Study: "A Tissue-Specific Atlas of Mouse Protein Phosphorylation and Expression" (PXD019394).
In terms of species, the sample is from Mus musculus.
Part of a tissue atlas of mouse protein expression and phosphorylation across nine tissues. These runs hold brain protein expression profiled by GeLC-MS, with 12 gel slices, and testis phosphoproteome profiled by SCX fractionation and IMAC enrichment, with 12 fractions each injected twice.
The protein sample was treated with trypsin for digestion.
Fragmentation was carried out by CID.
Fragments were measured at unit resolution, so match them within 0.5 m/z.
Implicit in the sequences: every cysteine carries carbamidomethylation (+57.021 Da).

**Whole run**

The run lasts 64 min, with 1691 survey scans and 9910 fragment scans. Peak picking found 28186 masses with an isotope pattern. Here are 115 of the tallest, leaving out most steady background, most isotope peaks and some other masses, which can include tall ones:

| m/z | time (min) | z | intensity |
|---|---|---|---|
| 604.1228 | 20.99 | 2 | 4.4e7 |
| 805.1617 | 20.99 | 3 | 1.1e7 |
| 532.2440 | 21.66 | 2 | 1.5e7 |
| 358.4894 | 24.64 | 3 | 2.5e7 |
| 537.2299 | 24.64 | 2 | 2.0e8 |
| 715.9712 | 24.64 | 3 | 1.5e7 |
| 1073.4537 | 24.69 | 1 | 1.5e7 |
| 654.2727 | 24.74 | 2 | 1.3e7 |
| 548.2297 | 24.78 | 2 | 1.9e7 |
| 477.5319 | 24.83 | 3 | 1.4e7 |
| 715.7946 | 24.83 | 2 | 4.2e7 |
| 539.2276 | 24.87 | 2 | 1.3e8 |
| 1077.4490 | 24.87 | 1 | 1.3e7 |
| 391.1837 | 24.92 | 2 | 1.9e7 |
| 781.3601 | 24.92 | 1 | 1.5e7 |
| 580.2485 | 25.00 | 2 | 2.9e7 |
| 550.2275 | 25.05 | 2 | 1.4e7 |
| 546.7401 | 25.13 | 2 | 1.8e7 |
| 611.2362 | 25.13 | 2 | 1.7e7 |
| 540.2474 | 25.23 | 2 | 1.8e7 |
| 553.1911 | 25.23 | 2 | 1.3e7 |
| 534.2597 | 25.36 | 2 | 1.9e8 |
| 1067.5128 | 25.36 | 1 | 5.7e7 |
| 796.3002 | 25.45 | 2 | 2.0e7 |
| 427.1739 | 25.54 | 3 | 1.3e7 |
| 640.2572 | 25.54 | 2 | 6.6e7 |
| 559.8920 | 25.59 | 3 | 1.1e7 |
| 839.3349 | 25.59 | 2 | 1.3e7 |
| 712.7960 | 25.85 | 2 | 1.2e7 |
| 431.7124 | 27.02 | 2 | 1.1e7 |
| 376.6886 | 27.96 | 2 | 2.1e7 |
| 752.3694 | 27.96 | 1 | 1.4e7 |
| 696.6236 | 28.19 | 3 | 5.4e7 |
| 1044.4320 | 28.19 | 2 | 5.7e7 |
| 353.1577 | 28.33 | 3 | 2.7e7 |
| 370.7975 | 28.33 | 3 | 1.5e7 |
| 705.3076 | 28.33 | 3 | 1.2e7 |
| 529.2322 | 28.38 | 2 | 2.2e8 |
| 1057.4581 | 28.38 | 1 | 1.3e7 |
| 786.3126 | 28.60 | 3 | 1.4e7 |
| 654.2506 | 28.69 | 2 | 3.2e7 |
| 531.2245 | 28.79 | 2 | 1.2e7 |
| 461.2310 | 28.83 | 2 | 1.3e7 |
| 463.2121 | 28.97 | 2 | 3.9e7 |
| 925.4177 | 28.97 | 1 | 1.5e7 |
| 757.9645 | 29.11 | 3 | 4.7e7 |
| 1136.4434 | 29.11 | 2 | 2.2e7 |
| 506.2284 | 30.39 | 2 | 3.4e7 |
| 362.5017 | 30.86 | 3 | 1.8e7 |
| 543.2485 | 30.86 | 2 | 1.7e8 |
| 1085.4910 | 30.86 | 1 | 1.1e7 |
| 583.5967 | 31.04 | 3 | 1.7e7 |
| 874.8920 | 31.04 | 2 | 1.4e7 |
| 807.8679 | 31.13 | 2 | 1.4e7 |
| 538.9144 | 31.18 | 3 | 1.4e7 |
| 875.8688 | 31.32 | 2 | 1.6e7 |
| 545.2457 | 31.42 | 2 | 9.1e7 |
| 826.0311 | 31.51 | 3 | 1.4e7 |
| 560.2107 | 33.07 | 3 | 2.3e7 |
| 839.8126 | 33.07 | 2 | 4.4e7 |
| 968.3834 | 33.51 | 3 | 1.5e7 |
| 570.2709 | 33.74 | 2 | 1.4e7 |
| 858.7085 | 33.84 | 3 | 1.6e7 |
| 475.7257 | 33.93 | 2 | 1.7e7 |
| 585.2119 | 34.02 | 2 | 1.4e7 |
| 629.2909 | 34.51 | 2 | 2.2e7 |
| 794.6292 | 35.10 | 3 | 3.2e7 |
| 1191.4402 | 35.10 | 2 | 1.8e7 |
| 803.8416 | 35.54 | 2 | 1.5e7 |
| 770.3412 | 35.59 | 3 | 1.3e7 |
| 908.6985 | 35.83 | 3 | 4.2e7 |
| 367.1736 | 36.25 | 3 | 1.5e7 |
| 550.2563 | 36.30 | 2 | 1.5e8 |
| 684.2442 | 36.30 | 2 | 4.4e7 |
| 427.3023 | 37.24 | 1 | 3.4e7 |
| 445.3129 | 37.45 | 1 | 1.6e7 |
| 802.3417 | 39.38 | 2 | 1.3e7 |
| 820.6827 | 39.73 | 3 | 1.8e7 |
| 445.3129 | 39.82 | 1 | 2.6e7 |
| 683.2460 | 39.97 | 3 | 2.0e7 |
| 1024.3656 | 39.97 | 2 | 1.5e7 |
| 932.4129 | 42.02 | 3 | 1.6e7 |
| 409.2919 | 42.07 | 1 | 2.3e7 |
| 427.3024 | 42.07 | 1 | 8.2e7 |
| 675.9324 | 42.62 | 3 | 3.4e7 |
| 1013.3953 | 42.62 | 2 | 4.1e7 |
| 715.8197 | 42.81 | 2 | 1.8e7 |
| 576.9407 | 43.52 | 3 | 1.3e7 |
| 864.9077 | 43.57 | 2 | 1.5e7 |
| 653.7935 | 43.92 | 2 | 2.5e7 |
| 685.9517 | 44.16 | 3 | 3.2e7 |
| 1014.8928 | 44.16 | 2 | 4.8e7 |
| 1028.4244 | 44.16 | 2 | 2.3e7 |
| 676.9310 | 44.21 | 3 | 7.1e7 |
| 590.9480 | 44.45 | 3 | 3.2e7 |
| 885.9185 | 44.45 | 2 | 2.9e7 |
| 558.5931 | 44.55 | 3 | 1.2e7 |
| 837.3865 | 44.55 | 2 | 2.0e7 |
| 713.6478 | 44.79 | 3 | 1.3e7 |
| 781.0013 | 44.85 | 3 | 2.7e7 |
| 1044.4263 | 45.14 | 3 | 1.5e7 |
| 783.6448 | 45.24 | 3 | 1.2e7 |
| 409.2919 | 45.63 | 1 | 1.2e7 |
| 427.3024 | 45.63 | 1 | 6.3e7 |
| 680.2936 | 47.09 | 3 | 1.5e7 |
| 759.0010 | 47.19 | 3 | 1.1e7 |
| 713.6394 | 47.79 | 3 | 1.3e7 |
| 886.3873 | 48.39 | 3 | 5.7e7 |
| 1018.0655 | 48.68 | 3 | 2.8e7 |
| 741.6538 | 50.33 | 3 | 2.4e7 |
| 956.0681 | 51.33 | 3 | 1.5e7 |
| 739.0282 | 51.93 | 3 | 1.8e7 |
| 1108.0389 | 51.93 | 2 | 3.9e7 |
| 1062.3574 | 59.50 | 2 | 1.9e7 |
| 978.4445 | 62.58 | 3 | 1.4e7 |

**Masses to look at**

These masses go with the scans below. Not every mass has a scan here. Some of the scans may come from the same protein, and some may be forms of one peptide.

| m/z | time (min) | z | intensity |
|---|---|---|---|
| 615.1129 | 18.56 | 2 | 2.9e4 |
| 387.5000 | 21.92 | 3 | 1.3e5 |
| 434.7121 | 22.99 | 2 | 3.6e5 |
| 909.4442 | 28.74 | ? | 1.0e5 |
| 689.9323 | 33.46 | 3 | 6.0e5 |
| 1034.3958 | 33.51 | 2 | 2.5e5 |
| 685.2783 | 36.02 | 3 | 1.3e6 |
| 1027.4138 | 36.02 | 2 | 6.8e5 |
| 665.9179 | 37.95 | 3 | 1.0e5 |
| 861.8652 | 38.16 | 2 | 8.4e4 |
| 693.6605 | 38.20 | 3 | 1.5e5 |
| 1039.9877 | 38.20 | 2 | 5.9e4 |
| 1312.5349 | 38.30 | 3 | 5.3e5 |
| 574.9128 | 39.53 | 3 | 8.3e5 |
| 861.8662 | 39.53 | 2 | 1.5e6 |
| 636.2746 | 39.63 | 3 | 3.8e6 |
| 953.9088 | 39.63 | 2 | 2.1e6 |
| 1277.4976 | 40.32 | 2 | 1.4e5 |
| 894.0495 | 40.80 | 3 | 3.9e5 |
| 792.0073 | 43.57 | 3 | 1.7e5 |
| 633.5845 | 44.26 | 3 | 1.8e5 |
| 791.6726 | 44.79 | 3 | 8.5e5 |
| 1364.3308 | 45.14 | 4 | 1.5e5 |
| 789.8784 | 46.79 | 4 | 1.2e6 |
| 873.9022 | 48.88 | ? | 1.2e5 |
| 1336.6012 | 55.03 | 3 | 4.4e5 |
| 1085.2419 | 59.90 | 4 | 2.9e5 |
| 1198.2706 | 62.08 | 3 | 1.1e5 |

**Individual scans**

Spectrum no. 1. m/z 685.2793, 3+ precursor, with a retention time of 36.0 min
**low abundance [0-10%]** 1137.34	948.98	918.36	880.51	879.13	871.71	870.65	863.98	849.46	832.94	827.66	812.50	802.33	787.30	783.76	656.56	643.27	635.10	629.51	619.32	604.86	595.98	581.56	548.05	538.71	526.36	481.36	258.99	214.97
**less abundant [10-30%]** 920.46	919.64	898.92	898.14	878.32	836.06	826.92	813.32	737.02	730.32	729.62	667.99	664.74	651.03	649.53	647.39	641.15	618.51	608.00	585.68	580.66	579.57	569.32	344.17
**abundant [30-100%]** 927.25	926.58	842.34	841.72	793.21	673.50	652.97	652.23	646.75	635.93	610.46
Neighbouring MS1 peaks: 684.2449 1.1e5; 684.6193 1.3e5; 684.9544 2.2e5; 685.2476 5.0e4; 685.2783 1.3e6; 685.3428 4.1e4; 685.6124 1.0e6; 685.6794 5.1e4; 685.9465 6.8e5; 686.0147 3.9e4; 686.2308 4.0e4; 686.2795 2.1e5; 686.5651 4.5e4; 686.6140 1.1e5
Best hit: NSGLGS[+79.9663]PSHLCSS[+79.9663]PPGPSR - 0.70; else NSGLGS[+79.9663]PSHLCS[+79.9663]SPPGPSR - 0.15
Same sequence; the site is what is uncertain.
Assigned peaks under the best match: 841.72 y15 2+, 927.25 y17 2+, 652.97 p-H3PO4 3+, 793.21 y15-H3PO4 2+, 610.46 y6, 618.51 y17 3+, 729.62 y13 2+, 647.39 y18 3+, 813.32 y14 2+, 569.32 y10 2+, 344.17 a4, 258.99 b3, 832.94 y15-H2O 2+, 849.46 y16-H3PO4 2+, 1137.34 y10

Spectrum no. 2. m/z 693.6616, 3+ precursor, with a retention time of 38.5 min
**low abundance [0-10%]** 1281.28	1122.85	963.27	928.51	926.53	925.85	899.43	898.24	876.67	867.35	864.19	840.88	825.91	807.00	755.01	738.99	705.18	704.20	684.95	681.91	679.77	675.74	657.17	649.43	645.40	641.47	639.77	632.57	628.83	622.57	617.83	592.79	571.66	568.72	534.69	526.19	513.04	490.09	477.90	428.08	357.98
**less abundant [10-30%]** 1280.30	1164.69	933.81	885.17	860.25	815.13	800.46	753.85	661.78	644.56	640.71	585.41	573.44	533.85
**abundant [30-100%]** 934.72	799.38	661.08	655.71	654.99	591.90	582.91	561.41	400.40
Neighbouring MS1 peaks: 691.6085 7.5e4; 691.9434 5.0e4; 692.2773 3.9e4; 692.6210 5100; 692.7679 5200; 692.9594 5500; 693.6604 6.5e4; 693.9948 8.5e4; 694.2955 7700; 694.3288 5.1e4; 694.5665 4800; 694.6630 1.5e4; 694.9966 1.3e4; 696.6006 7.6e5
Best hit: VLAS[+79.9663]PRSS[+79.9663]PPQPEPSTLR - 0.85; else VLAS[+79.9663]PRS[+79.9663]SPPQPEPSTLR - 0.15
Same sequence; the site is what is uncertain.
Assigned peaks under the best match: 661.08 p-H3PO4 3+, 799.38 y7, 400.40 y7 2+, 591.90 b11-H3PO4 2+, 561.41 y10 2+, 800.46 y7 M+1, 815.13 y14 2+, 573.44 y5, 860.25 b8-H3PO4, 933.81 y16 2+, 1280.30 b11, 644.56 y11 2+, 640.71 b11 2+ or b12-H3PO4 2+, 753.85 b13 2+ or b14-H3PO4 2+, 885.17 y16-H3PO4 2+, 898.24 y15 2+, 513.04 y9 2+, 705.18 b13-H3PO4 2+, 1281.28 b11 M+1, 704.20 b6

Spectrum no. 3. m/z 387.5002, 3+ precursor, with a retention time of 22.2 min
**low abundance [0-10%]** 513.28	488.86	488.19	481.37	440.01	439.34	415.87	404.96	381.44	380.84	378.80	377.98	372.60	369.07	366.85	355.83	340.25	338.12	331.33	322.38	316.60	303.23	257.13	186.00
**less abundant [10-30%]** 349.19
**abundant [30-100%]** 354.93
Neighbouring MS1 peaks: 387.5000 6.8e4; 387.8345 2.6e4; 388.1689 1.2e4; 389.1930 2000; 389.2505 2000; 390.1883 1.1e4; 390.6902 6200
Best hit: ANS[+79.9663]KS[+79.9663]PLQR - 0.99
Assigned peaks: 354.93 p-H3PO4 3+, 257.13 y4 2+, 303.23 y2, 439.34 y7-H3PO4 2+

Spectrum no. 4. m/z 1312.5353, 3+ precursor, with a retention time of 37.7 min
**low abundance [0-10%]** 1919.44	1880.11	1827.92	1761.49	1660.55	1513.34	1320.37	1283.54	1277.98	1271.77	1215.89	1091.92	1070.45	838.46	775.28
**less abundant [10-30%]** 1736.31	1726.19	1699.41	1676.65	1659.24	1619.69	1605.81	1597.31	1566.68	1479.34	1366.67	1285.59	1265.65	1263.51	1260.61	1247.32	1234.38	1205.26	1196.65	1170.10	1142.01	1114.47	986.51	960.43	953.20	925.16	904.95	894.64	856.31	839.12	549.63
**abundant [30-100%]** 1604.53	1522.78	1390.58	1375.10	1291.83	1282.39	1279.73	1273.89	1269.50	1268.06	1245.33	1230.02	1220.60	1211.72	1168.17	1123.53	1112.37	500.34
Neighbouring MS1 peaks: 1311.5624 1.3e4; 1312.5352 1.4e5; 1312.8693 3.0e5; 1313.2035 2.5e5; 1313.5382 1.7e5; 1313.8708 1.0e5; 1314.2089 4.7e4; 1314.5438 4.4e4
Best hit: QADVADQQTTELPAENGETENQS[+79.9663]PASEEEKEAKS[+79.9663]D - 0.40; else QADVADQQTTELPAENGETENQS[+79.9663]PAS[+79.9663]EEEKEAKSD - 0.30; else QADVADQQTTELPAENGETENQSPAS[+79.9663]EEEKEAKS[+79.9663]D - 0.20
Same sequence; the site is what is uncertain.
Assigned peaks under the best match: 1269.50 b23 2+ or y23-H3PO4 2+, 1375.10 y24 2+, 1279.73 p-H3PO4 3+, 1604.53 y28 2+, 1390.58 y25-H3PO4 2+, 500.34 y4, 1619.69 y29-H3PO4 2+, 1676.65 y14-H2O, 856.31 b8, 1285.59 y11-NH3, 960.43 y25 3+ or y16-H2O 2+, 1726.19 y30 2+, 904.95 y15 2+, 1566.68 y13, 1170.10 y20 2+, 1234.38 y21 2+, 1761.49 y31 2+, 838.46 b8-H2O, 1070.45 y28 3+

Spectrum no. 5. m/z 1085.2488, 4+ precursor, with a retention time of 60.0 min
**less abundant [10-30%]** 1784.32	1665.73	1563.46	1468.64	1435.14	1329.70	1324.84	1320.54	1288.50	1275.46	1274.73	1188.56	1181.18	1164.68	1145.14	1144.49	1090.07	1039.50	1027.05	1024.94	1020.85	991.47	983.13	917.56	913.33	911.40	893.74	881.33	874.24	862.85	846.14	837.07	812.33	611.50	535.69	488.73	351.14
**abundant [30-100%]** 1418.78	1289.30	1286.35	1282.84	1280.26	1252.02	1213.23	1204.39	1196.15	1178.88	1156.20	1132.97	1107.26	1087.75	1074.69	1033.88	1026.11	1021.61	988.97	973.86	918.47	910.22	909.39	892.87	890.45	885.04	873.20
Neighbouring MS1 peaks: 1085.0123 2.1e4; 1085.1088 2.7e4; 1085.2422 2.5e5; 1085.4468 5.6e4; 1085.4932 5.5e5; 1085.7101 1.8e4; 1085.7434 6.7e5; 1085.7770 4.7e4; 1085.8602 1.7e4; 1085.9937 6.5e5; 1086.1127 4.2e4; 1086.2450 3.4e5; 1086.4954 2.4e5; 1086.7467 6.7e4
Best hit: TSEFPTPLFSGPLEPVACGSVISEGSPLTEQEESS[+79.9663]PSHDR - 0.50; else TSEFPTPLFSGPLEPVACGSVISEGS[+79.9663]PLTEQEESSPSHDR - 0.15; else TSEFPTPLFSGPLEPVACGSVISEGSPLTEQEES[+79.9663]SPSHDR - 0.15; else TSEFPTPLFSGPLEPVACGSVISEGSPLT[+79.9663]EQEESSPSHDR - 0.05
Same sequence; the site is what is uncertain.
Assigned peaks under the best match: 1107.26 y31 3+ or b10, 1204.39 y22 2+, 1087.75 b21 2+, 918.47 y16 2+, 1178.88 b23-H2O 2+, 988.97 y27 3+, 1252.02 b24 2+, 1132.97 y20 2+, 873.20 b8, 1144.49 b22 2+, 1164.68 b11, 983.13 y17 2+ or y27-H2O 3+, 1320.54 y24 2+ or y25-H3PO4 2+, 611.50 y5, 874.24 b8 M+1

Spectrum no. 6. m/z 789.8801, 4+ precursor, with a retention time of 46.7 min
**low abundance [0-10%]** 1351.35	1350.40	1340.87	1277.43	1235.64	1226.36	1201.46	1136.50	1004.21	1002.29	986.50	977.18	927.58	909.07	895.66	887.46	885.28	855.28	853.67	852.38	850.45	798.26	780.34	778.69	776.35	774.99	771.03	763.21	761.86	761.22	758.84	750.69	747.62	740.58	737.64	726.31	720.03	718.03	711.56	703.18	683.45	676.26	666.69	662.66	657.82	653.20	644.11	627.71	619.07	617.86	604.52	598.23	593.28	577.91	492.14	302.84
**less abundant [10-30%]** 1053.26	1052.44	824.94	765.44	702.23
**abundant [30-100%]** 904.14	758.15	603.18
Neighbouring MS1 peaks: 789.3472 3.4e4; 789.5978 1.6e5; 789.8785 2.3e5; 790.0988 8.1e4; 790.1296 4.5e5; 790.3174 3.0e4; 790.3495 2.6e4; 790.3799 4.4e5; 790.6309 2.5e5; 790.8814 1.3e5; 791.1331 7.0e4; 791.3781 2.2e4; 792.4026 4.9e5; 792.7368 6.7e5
Best hit: TVS[+79.9663]ETSLSPAPSLPEAAQRPEEPVPEAMR - 0.50; else T[+79.9663]VSETSLSPAPSLPEAAQRPEEPVPEAMR - 0.20; else TVSET[+79.9663]SLSPAPSLPEAAQRPEEPVPEAMR - 0.15; else TVSETS[+79.9663]LSPAPSLPEAAQRPEEPVPEAMR - 0.05
Same sequence; the site is what is uncertain.
Assigned peaks under the best match: 904.14 y16 2+, 758.15 y21 3+, 603.18 y5, 765.44 p-H3PO4 4+, 702.23 y6, 1052.44 b11-H3PO4 or y19 2+, 798.26 b7, 885.28 b8, 703.18 y6 M+1, 855.28 y15 2+, 598.23 b5

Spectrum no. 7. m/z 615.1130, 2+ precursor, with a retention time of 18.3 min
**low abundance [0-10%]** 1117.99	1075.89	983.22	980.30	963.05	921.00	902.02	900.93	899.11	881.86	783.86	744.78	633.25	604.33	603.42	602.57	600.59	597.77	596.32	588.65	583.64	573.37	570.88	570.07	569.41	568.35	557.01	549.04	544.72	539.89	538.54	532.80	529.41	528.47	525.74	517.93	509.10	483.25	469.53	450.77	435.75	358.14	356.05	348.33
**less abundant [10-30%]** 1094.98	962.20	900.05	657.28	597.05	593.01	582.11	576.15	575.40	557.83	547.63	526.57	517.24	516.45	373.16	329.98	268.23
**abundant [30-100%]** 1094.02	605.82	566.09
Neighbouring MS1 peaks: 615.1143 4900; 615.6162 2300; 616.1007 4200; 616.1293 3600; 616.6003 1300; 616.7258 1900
Best hit: unknown

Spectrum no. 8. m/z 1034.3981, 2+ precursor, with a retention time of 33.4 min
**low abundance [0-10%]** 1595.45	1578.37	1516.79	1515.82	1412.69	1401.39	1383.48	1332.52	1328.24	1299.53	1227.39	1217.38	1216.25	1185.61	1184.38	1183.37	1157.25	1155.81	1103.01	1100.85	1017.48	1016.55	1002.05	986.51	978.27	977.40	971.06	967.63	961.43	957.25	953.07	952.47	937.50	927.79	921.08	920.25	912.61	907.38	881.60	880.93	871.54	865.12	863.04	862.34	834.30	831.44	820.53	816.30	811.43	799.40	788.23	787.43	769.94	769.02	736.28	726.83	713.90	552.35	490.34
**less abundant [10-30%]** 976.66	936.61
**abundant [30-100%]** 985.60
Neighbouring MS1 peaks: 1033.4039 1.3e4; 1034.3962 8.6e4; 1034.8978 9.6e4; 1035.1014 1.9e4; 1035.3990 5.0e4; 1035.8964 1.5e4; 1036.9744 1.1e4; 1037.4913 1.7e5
Best hit: IPEPDS[+79.9663]DEHT[+79.9663]PAEDEVK - 0.99
Assigned peaks: 985.60 p-H3PO4 2+, 787.43 y7, 1183.37 b10-H3PO4, 961.43 b16 2+, 1184.38 b10-H3PO4 M+1, 863.04 b15-H3PO4 2+, 834.30 b7, 788.23 y7 M+1, 736.28 b7-H3PO4

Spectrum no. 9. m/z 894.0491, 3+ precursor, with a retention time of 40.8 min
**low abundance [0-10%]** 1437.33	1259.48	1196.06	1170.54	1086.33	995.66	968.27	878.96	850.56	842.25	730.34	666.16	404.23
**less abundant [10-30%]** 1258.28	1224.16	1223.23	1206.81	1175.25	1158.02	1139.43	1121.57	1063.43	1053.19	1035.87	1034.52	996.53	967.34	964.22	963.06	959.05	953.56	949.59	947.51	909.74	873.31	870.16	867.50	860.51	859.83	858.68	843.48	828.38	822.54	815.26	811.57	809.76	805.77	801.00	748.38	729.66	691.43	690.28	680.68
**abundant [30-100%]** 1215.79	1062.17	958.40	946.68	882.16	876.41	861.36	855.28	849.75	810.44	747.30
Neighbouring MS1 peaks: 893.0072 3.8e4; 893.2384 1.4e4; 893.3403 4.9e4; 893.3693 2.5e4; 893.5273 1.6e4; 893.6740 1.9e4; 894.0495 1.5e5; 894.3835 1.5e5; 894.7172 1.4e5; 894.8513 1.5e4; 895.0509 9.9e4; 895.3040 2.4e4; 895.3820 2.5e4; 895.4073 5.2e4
Best hit: RQS[+79.9663]S[+79.9663]PSCVPVAETSSSIGNGDGISK - 0.50; else RQSS[+79.9663]PS[+79.9663]CVPVAETSSSIGNGDGISK - 0.40; else RQS[+79.9663]SPS[+79.9663]CVPVAETSSSIGNGDGISK - 0.10
Same sequence; the site is what is uncertain.
Assigned peaks under the best match: 747.30 y8, 861.36 p-H3PO4 3+, 1062.17 b8, 958.40 b17-H2O 2+, 946.68 b18-H3PO4 2+, 1224.16 b23 2+, 1139.43 b21 2+, 1121.57 y12, 809.76 y17 2+, 860.51 y9, 1034.52 y11, 729.66 b12 2+, 1053.19 b19 2+, 748.38 y8 M+1, 967.34 b17 2+, 859.83 y18 2+, 1175.25 b23-H3PO4 2+, 690.28 y7, 843.48 y9-NH3, 867.50 b15 2+, 404.23 y4

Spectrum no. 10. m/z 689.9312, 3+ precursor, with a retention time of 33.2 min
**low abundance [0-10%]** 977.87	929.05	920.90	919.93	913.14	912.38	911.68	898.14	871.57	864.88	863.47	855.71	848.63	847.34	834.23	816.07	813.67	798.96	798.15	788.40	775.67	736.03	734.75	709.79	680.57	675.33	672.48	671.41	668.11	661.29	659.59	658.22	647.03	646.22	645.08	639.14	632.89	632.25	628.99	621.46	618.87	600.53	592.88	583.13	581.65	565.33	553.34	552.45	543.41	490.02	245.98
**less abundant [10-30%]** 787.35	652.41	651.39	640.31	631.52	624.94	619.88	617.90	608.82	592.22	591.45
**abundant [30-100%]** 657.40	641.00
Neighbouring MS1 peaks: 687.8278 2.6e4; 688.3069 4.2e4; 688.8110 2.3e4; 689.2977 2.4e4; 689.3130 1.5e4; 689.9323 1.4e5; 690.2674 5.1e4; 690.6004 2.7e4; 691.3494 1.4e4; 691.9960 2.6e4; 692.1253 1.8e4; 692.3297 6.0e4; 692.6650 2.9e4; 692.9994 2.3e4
Best hit: IPEPDS[+79.9663]DEHT[+79.9663]PAEDEVK - 0.99
Assigned peaks: 657.40 p-H3PO4 3+, 641.00 b11-H3PO4 2+ or b10 2+, 652.41 y16 3+, 592.22 b10-H3PO4 2+, 608.82 y10-H2O 2+, 619.88 y15 3+ or y16-H3PO4 3+, 787.35 y7, 617.90 y10 2+, 680.57 b11-H2O 2+, 911.68 b15 2+, 864.88 y14 2+, 834.23 b7, 977.87 y16 2+, 788.40 y7 M+1, 847.34 b14 2+, 675.33 y11 2+, 709.79 y12-H3PO4 2+

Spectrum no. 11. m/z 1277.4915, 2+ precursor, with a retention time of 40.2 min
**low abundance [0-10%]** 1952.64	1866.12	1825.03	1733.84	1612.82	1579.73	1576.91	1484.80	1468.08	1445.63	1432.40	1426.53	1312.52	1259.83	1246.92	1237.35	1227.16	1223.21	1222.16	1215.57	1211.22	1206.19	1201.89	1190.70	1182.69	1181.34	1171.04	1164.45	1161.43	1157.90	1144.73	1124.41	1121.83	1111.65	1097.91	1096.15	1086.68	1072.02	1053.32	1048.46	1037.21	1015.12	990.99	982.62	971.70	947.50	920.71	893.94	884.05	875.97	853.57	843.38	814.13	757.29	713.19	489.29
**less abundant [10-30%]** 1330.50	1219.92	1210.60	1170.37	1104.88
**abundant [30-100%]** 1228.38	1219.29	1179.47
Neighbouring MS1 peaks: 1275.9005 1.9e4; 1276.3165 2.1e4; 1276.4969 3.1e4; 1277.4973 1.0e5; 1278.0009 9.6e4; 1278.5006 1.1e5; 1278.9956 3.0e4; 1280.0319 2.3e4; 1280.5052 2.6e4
Best hit: SEELDNS[+79.9663]SS[+79.9663]DDEDKLQIQEGR - 0.35; else SEELDNSS[+79.9663]S[+79.9663]DDEDKLQIQEGR - 0.30; else SEELDNS[+79.9663]S[+79.9663]SDDEDKLQIQEGR - 0.20; else S[+79.9663]EELDNSSS[+79.9663]DDEDKLQIQEGR - 0.05
Same sequence; the site is what is uncertain.
Assigned peaks under the best match: 1228.38 p-H3PO4 2+, 1104.88 y18 2+, 1330.50 y11, 1952.64 b16, 1086.68 y9, 489.29 y4, 843.38 y7, 1445.63 y12, 971.70 y8, 1312.52 y11-H2O, 757.29 b7-H3PO4, 1612.82 y13, 990.99 y16 2+, 1206.19 b10-H2O, 1215.57 y10

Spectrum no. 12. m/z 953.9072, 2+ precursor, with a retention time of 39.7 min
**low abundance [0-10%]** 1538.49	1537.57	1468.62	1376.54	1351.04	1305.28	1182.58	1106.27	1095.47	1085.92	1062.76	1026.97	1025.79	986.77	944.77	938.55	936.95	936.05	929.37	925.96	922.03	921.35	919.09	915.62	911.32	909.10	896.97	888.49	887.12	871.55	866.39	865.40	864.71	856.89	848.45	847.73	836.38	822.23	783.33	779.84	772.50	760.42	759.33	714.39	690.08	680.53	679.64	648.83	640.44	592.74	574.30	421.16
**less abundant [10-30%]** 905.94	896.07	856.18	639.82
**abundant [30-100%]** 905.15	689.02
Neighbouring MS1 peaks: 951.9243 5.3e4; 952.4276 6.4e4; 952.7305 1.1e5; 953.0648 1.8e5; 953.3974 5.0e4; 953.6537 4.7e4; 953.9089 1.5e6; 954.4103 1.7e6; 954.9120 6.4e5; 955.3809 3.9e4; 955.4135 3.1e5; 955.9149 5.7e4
Best hit: FSES[+79.9663]PPSALQTSRS[+79.9663]PR - 0.85
Assigned peaks: 905.15 p-H3PO4 2+, 689.02 y12 2+, 639.82 y12-H3PO4 2+, 772.50 y13 2+, 1537.57 b14-H3PO4, 1376.54 y12, 783.33 y6, 911.32 y7, 1538.49 b14-H3PO4 M+1

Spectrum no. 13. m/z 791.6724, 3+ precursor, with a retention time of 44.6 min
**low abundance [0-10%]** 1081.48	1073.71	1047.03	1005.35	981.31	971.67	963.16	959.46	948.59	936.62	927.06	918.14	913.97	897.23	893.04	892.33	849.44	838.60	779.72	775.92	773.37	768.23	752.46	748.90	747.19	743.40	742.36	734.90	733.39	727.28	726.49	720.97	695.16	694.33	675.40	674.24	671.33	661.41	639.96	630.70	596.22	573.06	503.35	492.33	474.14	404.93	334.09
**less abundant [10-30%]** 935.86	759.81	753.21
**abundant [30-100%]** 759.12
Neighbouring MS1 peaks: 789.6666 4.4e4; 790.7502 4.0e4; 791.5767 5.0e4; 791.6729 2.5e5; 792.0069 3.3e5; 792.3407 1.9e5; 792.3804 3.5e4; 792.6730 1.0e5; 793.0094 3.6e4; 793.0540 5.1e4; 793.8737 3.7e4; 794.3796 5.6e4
Best hit: S[+79.9663]PS[+79.9663]ASSLSSMSSVASSVSSKPSR - 0.55; else S[+79.9663]PSAS[+79.9663]SLSSMSSVASSVSSKPSR - 0.20
Same sequence; the site is what is uncertain.
Assigned peaks under the best match: 759.12 p-H3PO4 3+, 935.86 y19 2+, 748.90 y15 2+, 971.67 y20 2+, 742.36 y7-H2O, 334.09 b3-H3PO4, 639.96 y13 2+, 661.41 y6, 743.40 y7-H2O M+1

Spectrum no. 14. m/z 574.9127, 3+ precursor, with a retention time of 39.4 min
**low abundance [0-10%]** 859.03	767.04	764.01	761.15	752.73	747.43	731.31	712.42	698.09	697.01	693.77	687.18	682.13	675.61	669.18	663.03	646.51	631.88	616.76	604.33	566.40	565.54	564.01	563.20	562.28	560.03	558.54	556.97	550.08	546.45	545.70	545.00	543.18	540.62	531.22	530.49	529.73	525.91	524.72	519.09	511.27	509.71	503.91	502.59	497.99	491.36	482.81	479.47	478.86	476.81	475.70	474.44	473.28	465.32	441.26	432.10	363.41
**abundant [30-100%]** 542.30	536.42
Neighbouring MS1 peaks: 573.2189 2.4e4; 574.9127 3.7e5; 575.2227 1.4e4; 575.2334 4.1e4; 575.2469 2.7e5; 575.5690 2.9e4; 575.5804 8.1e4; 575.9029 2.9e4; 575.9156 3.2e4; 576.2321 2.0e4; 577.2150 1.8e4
Best hit: RFS[+79.9663]ES[+79.9663]PPSALQTSR - 0.85; else RFS[+79.9663]ESPPS[+79.9663]ALQTSR - 0.10
Same sequence; the site is what is uncertain.
Assigned peaks under the best match: 542.30 p-H3PO4 3+, 478.86 y9 2+, 491.36 y4, 669.18 b5-H3PO4, 631.88 b11-H3PO4 2+, 363.41 y3, 604.33 y5

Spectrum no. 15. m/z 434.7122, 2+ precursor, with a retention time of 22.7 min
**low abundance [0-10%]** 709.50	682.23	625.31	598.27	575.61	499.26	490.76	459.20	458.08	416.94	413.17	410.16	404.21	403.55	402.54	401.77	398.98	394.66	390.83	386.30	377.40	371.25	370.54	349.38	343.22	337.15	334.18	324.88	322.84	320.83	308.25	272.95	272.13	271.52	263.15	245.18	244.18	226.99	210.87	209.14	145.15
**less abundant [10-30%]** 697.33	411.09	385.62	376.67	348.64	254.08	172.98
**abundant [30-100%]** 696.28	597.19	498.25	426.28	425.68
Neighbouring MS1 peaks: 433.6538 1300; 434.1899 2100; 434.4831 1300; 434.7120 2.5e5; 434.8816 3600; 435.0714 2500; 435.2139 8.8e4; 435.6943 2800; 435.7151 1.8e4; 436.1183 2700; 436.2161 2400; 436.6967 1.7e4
Best hit: ATVVSS[+79.9663]PK - 0.99
Assigned peaks: 425.68 p-H2O 2+, 696.28 y6, 597.19 y5, 498.25 y4, 348.64 y6 2+, 697.33 y6 M+1, 254.08 b3-H2O, 411.09 y3, 172.98 b2, 385.62 p-H3PO4 2+, 371.25 b4, 458.08 b5, 145.15 a2, 272.13 b3, 343.22 a4, 499.26 y5-H3PO4, 459.20 b5 M+1

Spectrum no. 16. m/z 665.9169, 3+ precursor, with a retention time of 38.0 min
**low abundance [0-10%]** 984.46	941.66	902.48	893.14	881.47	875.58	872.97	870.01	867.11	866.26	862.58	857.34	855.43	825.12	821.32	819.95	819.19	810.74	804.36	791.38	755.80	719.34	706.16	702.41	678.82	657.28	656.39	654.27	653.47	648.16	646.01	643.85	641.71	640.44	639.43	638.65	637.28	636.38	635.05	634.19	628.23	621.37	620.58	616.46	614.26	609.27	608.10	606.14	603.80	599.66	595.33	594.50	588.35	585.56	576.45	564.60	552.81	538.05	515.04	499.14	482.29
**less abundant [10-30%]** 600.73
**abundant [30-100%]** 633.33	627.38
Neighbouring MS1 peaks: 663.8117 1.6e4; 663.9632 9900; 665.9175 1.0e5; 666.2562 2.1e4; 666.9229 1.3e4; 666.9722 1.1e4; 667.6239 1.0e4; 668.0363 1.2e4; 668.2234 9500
Best hit: IGSMSDESDS[+79.9663]SLS[+79.9663]EVHR - 0.15; else IGSMSDESDS[+79.9663]S[+79.9663]LSEVHR - 0.15; else IGSMSDESDSS[+79.9663]LS[+79.9663]EVHR - 0.10; else IGSMS[+79.9663]DES[+79.9663]DSSLSEVHR - 0.10
Same sequence; the site is what is uncertain.
Assigned peaks under the best match: 633.33 p-H3PO4 3+, 862.58 b16-H3PO4 2+

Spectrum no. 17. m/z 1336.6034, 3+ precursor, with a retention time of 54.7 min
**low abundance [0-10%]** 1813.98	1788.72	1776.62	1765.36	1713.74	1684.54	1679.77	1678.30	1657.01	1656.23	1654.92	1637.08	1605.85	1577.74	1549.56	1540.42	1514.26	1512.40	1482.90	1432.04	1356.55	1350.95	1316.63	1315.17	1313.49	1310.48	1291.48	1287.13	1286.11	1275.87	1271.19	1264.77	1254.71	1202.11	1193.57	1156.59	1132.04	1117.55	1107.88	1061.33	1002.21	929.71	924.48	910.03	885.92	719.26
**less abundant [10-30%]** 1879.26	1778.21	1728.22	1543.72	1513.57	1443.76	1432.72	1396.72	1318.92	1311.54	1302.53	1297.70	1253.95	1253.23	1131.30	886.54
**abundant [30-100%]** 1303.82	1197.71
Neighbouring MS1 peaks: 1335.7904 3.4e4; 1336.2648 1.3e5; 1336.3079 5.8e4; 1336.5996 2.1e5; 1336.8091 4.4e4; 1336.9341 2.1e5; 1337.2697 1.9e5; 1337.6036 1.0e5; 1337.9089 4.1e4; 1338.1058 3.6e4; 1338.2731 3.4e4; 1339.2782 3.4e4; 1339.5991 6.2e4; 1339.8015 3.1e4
Best hit: TIS[+79.9663]AQDTLAYATALLNEKEQSGSSNGSESSPANENGER as its M+1 isotope - 0.55; else T[+79.9663]ISAQDTLAYATALLNEKEQSGSSNGSESSPANENGER as its M+1 isotope - 0.30
Same sequence; the site is what is uncertain.
Assigned peaks under the best match: 1303.82 p-H3PO4 3+, 1197.71 y23 2+, 1253.95 y24 2+, 1396.72 y27 2+, 1513.57 y29 2+, 1778.21 y34 2+, 886.54 y8, 1713.74 y33 2+, 1512.40 b30-H3PO4 2+, 1656.23 y32 2+, 1193.57 b22 2+, 1117.55 b11-H3PO4, 1605.85 y31 2+

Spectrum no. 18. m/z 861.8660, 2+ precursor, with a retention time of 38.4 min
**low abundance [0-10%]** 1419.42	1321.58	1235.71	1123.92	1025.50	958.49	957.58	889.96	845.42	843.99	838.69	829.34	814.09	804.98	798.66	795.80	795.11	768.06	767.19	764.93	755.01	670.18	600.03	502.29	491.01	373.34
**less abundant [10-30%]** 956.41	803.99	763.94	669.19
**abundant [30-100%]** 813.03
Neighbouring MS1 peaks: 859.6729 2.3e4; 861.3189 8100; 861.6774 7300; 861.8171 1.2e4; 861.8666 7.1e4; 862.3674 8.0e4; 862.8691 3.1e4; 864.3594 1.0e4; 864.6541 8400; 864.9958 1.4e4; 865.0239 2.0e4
Best hit: RFS[+79.9663]ES[+79.9663]PPSALQTSR - 0.90
Assigned peaks: 813.03 p-H3PO4 2+, 956.41 y9, 669.19 b5-H3PO4, 957.58 y9 M+1, 502.29 b4-H3PO4, 1321.58 y12-H3PO4, 1025.50 y10-H3PO4, 670.18 b5-H3PO4 M+1

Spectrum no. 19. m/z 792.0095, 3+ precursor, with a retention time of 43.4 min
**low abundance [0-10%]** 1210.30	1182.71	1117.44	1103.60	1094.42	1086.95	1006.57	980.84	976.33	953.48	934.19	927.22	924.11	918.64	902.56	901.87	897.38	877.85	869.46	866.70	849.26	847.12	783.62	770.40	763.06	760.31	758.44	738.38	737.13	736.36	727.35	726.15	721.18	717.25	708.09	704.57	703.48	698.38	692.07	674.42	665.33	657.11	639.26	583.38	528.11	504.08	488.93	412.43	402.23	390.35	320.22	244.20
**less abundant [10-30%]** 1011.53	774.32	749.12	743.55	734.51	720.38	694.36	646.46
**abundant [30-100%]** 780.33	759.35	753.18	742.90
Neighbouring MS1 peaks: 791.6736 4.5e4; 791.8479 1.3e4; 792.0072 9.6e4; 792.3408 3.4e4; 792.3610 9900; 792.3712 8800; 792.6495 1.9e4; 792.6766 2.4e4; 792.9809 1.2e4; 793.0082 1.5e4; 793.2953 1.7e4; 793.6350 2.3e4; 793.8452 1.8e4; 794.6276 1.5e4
Best hit: S[+79.9663]PSASS[+79.9663]LSSMSSVASSVSSKPSR as its M+1 isotope - 0.25; else S[+79.9663]PSASSLS[+79.9663]SMSSVASSVSSKPSR as its M+1 isotope - 0.15; else S[+79.9663]PSAS[+79.9663]SLSSMSSVASSVSSKPSR as its M+1 isotope - 0.15; else S[+79.9663]PSASSLSSMSS[+79.9663]VASSVSSKPSR as its M+1 isotope - 0.05
Same sequence; the site is what is uncertain.
Assigned peaks under the best match: 759.35 p-H3PO4 3+, 749.12 y15 2+, 720.38 b14 2+, 743.55 y7-NH3, 1011.53 y20 2+, 783.62 y16-H2O 2+, 976.33 y19 2+, 758.44 b16-H3PO4 2+, 1103.60 y22 2+

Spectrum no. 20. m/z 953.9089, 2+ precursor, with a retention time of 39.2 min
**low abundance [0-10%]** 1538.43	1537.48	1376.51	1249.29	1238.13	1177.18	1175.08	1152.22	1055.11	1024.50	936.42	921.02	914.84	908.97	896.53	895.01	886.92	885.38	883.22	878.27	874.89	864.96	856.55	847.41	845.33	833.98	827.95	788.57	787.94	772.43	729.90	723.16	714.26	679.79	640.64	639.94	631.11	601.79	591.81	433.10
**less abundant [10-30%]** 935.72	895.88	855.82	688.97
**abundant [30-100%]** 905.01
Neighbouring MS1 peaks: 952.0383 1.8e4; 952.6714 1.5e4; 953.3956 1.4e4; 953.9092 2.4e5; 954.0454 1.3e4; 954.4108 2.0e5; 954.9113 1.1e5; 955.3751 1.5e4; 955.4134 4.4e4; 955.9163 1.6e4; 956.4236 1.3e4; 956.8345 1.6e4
Best hit: FSES[+79.9663]PPSALQTSRS[+79.9663]PR - 0.75; else FSES[+79.9663]PPSALQTS[+79.9663]RSPR - 0.15; else FSES[+79.9663]PPSALQT[+79.9663]SRSPR - 0.05
Same sequence; the site is what is uncertain.
Assigned peaks under the best match: 905.01 p-H3PO4 2+, 688.97 y12 2+, 639.94 y12-H3PO4 2+, 1537.48 b14-H3PO4, 772.43 y13 2+, 679.79 y12-H2O 2+, 1538.43 b14-H3PO4 M+1, 714.26 b7-H3PO4, 433.10 b4-H3PO4

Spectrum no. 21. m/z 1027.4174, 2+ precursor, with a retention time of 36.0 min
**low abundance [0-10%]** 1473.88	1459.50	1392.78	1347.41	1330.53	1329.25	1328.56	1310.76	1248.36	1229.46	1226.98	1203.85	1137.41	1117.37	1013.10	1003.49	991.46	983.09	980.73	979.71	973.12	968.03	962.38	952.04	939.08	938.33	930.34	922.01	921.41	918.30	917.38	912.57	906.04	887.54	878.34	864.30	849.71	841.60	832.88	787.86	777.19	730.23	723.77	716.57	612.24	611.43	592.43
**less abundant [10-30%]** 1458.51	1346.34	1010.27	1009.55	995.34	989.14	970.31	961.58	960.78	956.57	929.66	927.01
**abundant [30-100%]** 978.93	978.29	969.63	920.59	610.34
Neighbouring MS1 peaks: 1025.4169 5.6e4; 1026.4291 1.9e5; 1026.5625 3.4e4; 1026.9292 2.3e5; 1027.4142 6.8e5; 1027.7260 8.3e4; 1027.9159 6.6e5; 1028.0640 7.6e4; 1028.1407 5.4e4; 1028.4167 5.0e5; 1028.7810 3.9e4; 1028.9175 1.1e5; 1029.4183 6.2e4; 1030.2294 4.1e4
Best hit: NSGLGS[+79.9663]PSHLCSS[+79.9663]PPGPSR - 0.90
Assigned peaks: 978.29 p-H3PO4 2+, 610.34 y6, 970.31 y18 2+, 927.01 y17 2+, 961.58 y18-H2O 2+, 1346.34 b13-H3PO4, 1458.51 y13, 611.43 y6 M+1, 1347.41 b13-H3PO4 M+1, 917.38 b9, 1137.41 y10, 918.30 b9 M+1, 864.30 y8, 777.19 y7, 1459.50 y13 M+1

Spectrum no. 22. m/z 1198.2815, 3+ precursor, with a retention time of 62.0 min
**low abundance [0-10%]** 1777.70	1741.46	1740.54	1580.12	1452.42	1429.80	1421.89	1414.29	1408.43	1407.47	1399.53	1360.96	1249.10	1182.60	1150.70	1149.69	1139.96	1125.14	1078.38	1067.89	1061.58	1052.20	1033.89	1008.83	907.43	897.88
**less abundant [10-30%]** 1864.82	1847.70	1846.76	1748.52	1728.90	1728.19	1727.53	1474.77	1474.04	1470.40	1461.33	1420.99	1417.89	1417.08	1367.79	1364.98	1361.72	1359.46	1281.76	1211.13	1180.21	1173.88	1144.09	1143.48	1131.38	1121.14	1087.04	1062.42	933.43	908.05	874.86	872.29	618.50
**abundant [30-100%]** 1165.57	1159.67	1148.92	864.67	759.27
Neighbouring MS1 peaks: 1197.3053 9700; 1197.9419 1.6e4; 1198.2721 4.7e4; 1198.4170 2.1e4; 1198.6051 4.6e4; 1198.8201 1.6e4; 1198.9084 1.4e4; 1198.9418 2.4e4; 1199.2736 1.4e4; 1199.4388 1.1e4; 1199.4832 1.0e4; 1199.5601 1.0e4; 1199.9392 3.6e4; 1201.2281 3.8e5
Best hit: SGSCSS[+79.9663]PQPKPNYPPLSPPLPLPQLLPSVTEAR as its M+1 isotope - 0.45; else SGS[+79.9663]CSSPQPKPNYPPLSPPLPLPQLLPSVTEAR as its M+1 isotope - 0.15; else SGSCS[+79.9663]SPQPKPNYPPLSPPLPLPQLLPSVTEAR as its M+1 isotope - 0.15; else S[+79.9663]GSCSSPQPKPNYPPLSPPLPLPQLLPSVTEAR as its M+1 isotope - 0.10
Same sequence; the site is what is uncertain.
Assigned peaks under the best match: 864.67 y16 2+, 1165.57 p-H3PO4 3+, 759.27 y7, 1846.76 b17-H2O, 1474.04 y27 2+, 1417.08 b26 2+ or b27-H3PO4 2+, 1121.14 y30 3+, 1143.48 y21 2+, 908.05 y17 2+ or y25 3+, 1864.82 b17, 872.29 y8, 1470.40 b13, 1847.70 b17-H2O M+1, 1361.72 y25 2+, 1061.58 y20 2+, 1182.60 b22-H2O 2+, 1249.10 y23 2+, 1777.70 b16, 1452.42 b13-H2O, 1078.38 b10-H2O

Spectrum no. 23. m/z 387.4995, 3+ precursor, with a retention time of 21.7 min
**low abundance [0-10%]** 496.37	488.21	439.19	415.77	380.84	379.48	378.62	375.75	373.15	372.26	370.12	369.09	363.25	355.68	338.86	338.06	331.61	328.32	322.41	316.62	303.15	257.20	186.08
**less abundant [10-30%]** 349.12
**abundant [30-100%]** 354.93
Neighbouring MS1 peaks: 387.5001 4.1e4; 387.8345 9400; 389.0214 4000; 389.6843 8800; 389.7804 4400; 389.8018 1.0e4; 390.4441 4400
Best hit: ANS[+79.9663]KS[+79.9663]PLQR - 0.99
Assigned peaks: 354.93 p-H3PO4 3+, 257.20 y4 2+, 380.84 b7-H3PO4 2+, 303.15 y2, 439.19 y7-H3PO4 2+

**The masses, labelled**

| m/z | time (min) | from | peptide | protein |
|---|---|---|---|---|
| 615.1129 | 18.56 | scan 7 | unlabelled | - |
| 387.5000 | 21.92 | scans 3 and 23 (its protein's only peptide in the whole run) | ANS[+79.9663]KS[+79.9663]PLQR | Cibar1 (rests on one peptide) |
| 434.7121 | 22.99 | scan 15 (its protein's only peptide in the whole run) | ATVVSS[+79.9663]PK | Znf638 (rests on one peptide) |
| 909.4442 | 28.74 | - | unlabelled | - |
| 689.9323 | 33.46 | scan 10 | IPEPDS[+79.9663]DEHT[+79.9663]PAEDEVK | Nkapl |
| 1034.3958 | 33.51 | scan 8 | IPEPDS[+79.9663]DEHT[+79.9663]PAEDEVK | Nkapl |
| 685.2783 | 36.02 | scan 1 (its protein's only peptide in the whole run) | NSGLGS[+79.9663]PSHLCSS[+79.9663]PPGPSR (site uncertain) | Unk (rests on one peptide) |
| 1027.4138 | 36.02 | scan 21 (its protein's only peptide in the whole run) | NSGLGS[+79.9663]PSHLCSS[+79.9663]PPGPSR | Unk (rests on one peptide) |
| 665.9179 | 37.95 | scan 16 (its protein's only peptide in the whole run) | IGSMSDESDS[+79.9663]SLS[+79.9663]EVHR (only a guess) | Kif21a, if the peptide is right (rests on one peptide) |
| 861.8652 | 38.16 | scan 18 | RFS[+79.9663]ES[+79.9663]PPSALQTSR | Nkapl |
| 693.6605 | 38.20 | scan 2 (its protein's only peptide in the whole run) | VLAS[+79.9663]PRSS[+79.9663]PPQPEPSTLR (site uncertain) | Zscan18 (rests on one peptide) |
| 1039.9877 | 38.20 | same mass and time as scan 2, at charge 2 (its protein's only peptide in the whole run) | VLAS[+79.9663]PRSS[+79.9663]PPQPEPSTLR (site uncertain) | Zscan18 (rests on one peptide) |
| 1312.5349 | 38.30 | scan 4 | QADVADQQTTELPAENGETENQS[+79.9663]PASEEEKEAKS[+79.9663]D (site uncertain) | Hmgn1 |
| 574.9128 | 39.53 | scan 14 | RFS[+79.9663]ES[+79.9663]PPSALQTSR (site uncertain) | Nkapl |
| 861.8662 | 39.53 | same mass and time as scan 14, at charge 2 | RFS[+79.9663]ES[+79.9663]PPSALQTSR (site uncertain) | Nkapl |
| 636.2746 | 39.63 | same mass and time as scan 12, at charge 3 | FSES[+79.9663]PPSALQTSRS[+79.9663]PR | Nkapl |
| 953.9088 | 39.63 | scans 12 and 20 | FSES[+79.9663]PPSALQTSRS[+79.9663]PR | Nkapl |
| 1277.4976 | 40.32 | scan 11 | SEELDNS[+79.9663]SS[+79.9663]DDEDKLQIQEGR (site uncertain) | Setx |
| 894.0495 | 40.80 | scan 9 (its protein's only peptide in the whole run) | RQS[+79.9663]S[+79.9663]PSCVPVAETSSSIGNGDGISK (site uncertain) | Map4k5 (rests on one peptide) |
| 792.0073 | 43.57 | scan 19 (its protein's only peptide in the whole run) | S[+79.9663]PSASS[+79.9663]LSSMSSVASSVSSKPSR as its M+1 isotope (only a guess) | Clip1, if the peptide is right (rests on one peptide) |
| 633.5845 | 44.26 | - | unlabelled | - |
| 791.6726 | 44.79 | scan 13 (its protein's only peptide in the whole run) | S[+79.9663]PS[+79.9663]ASSLSSMSSVASSVSSKPSR (uncertain) | Clip1, if the peptide is right (rests on one peptide) |
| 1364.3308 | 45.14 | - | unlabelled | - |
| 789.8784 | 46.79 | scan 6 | TVS[+79.9663]ETSLSPAPSLPEAAQRPEEPVPEAMR (site uncertain) | Radil |
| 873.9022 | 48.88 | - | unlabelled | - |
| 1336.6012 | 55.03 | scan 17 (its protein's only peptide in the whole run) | TIS[+79.9663]AQDTLAYATALLNEKEQSGSSNGSESSPANENGER as its M+1 isotope (site uncertain) | Usp24 (rests on one peptide) |
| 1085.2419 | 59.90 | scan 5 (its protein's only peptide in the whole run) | TSEFPTPLFSGPLEPVACGSVISEGSPLTEQEESS[+79.9663]PSHDR (site uncertain) | Srpk2 (rests on one peptide) |
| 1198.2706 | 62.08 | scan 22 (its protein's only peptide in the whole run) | SGSCSS[+79.9663]PQPKPNYPPLSPPLPLPQLLPSVTEAR as its M+1 isotope (site uncertain) | N4bp1 (rests on one peptide) |

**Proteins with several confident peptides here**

- Scans 8, 10, 12, 14, 18 and 20: 3 peptides of NKAP-like protein (Nkapl, Q5SZT7). These scans cover residues 21-37 and 144-160 of its 395 residues.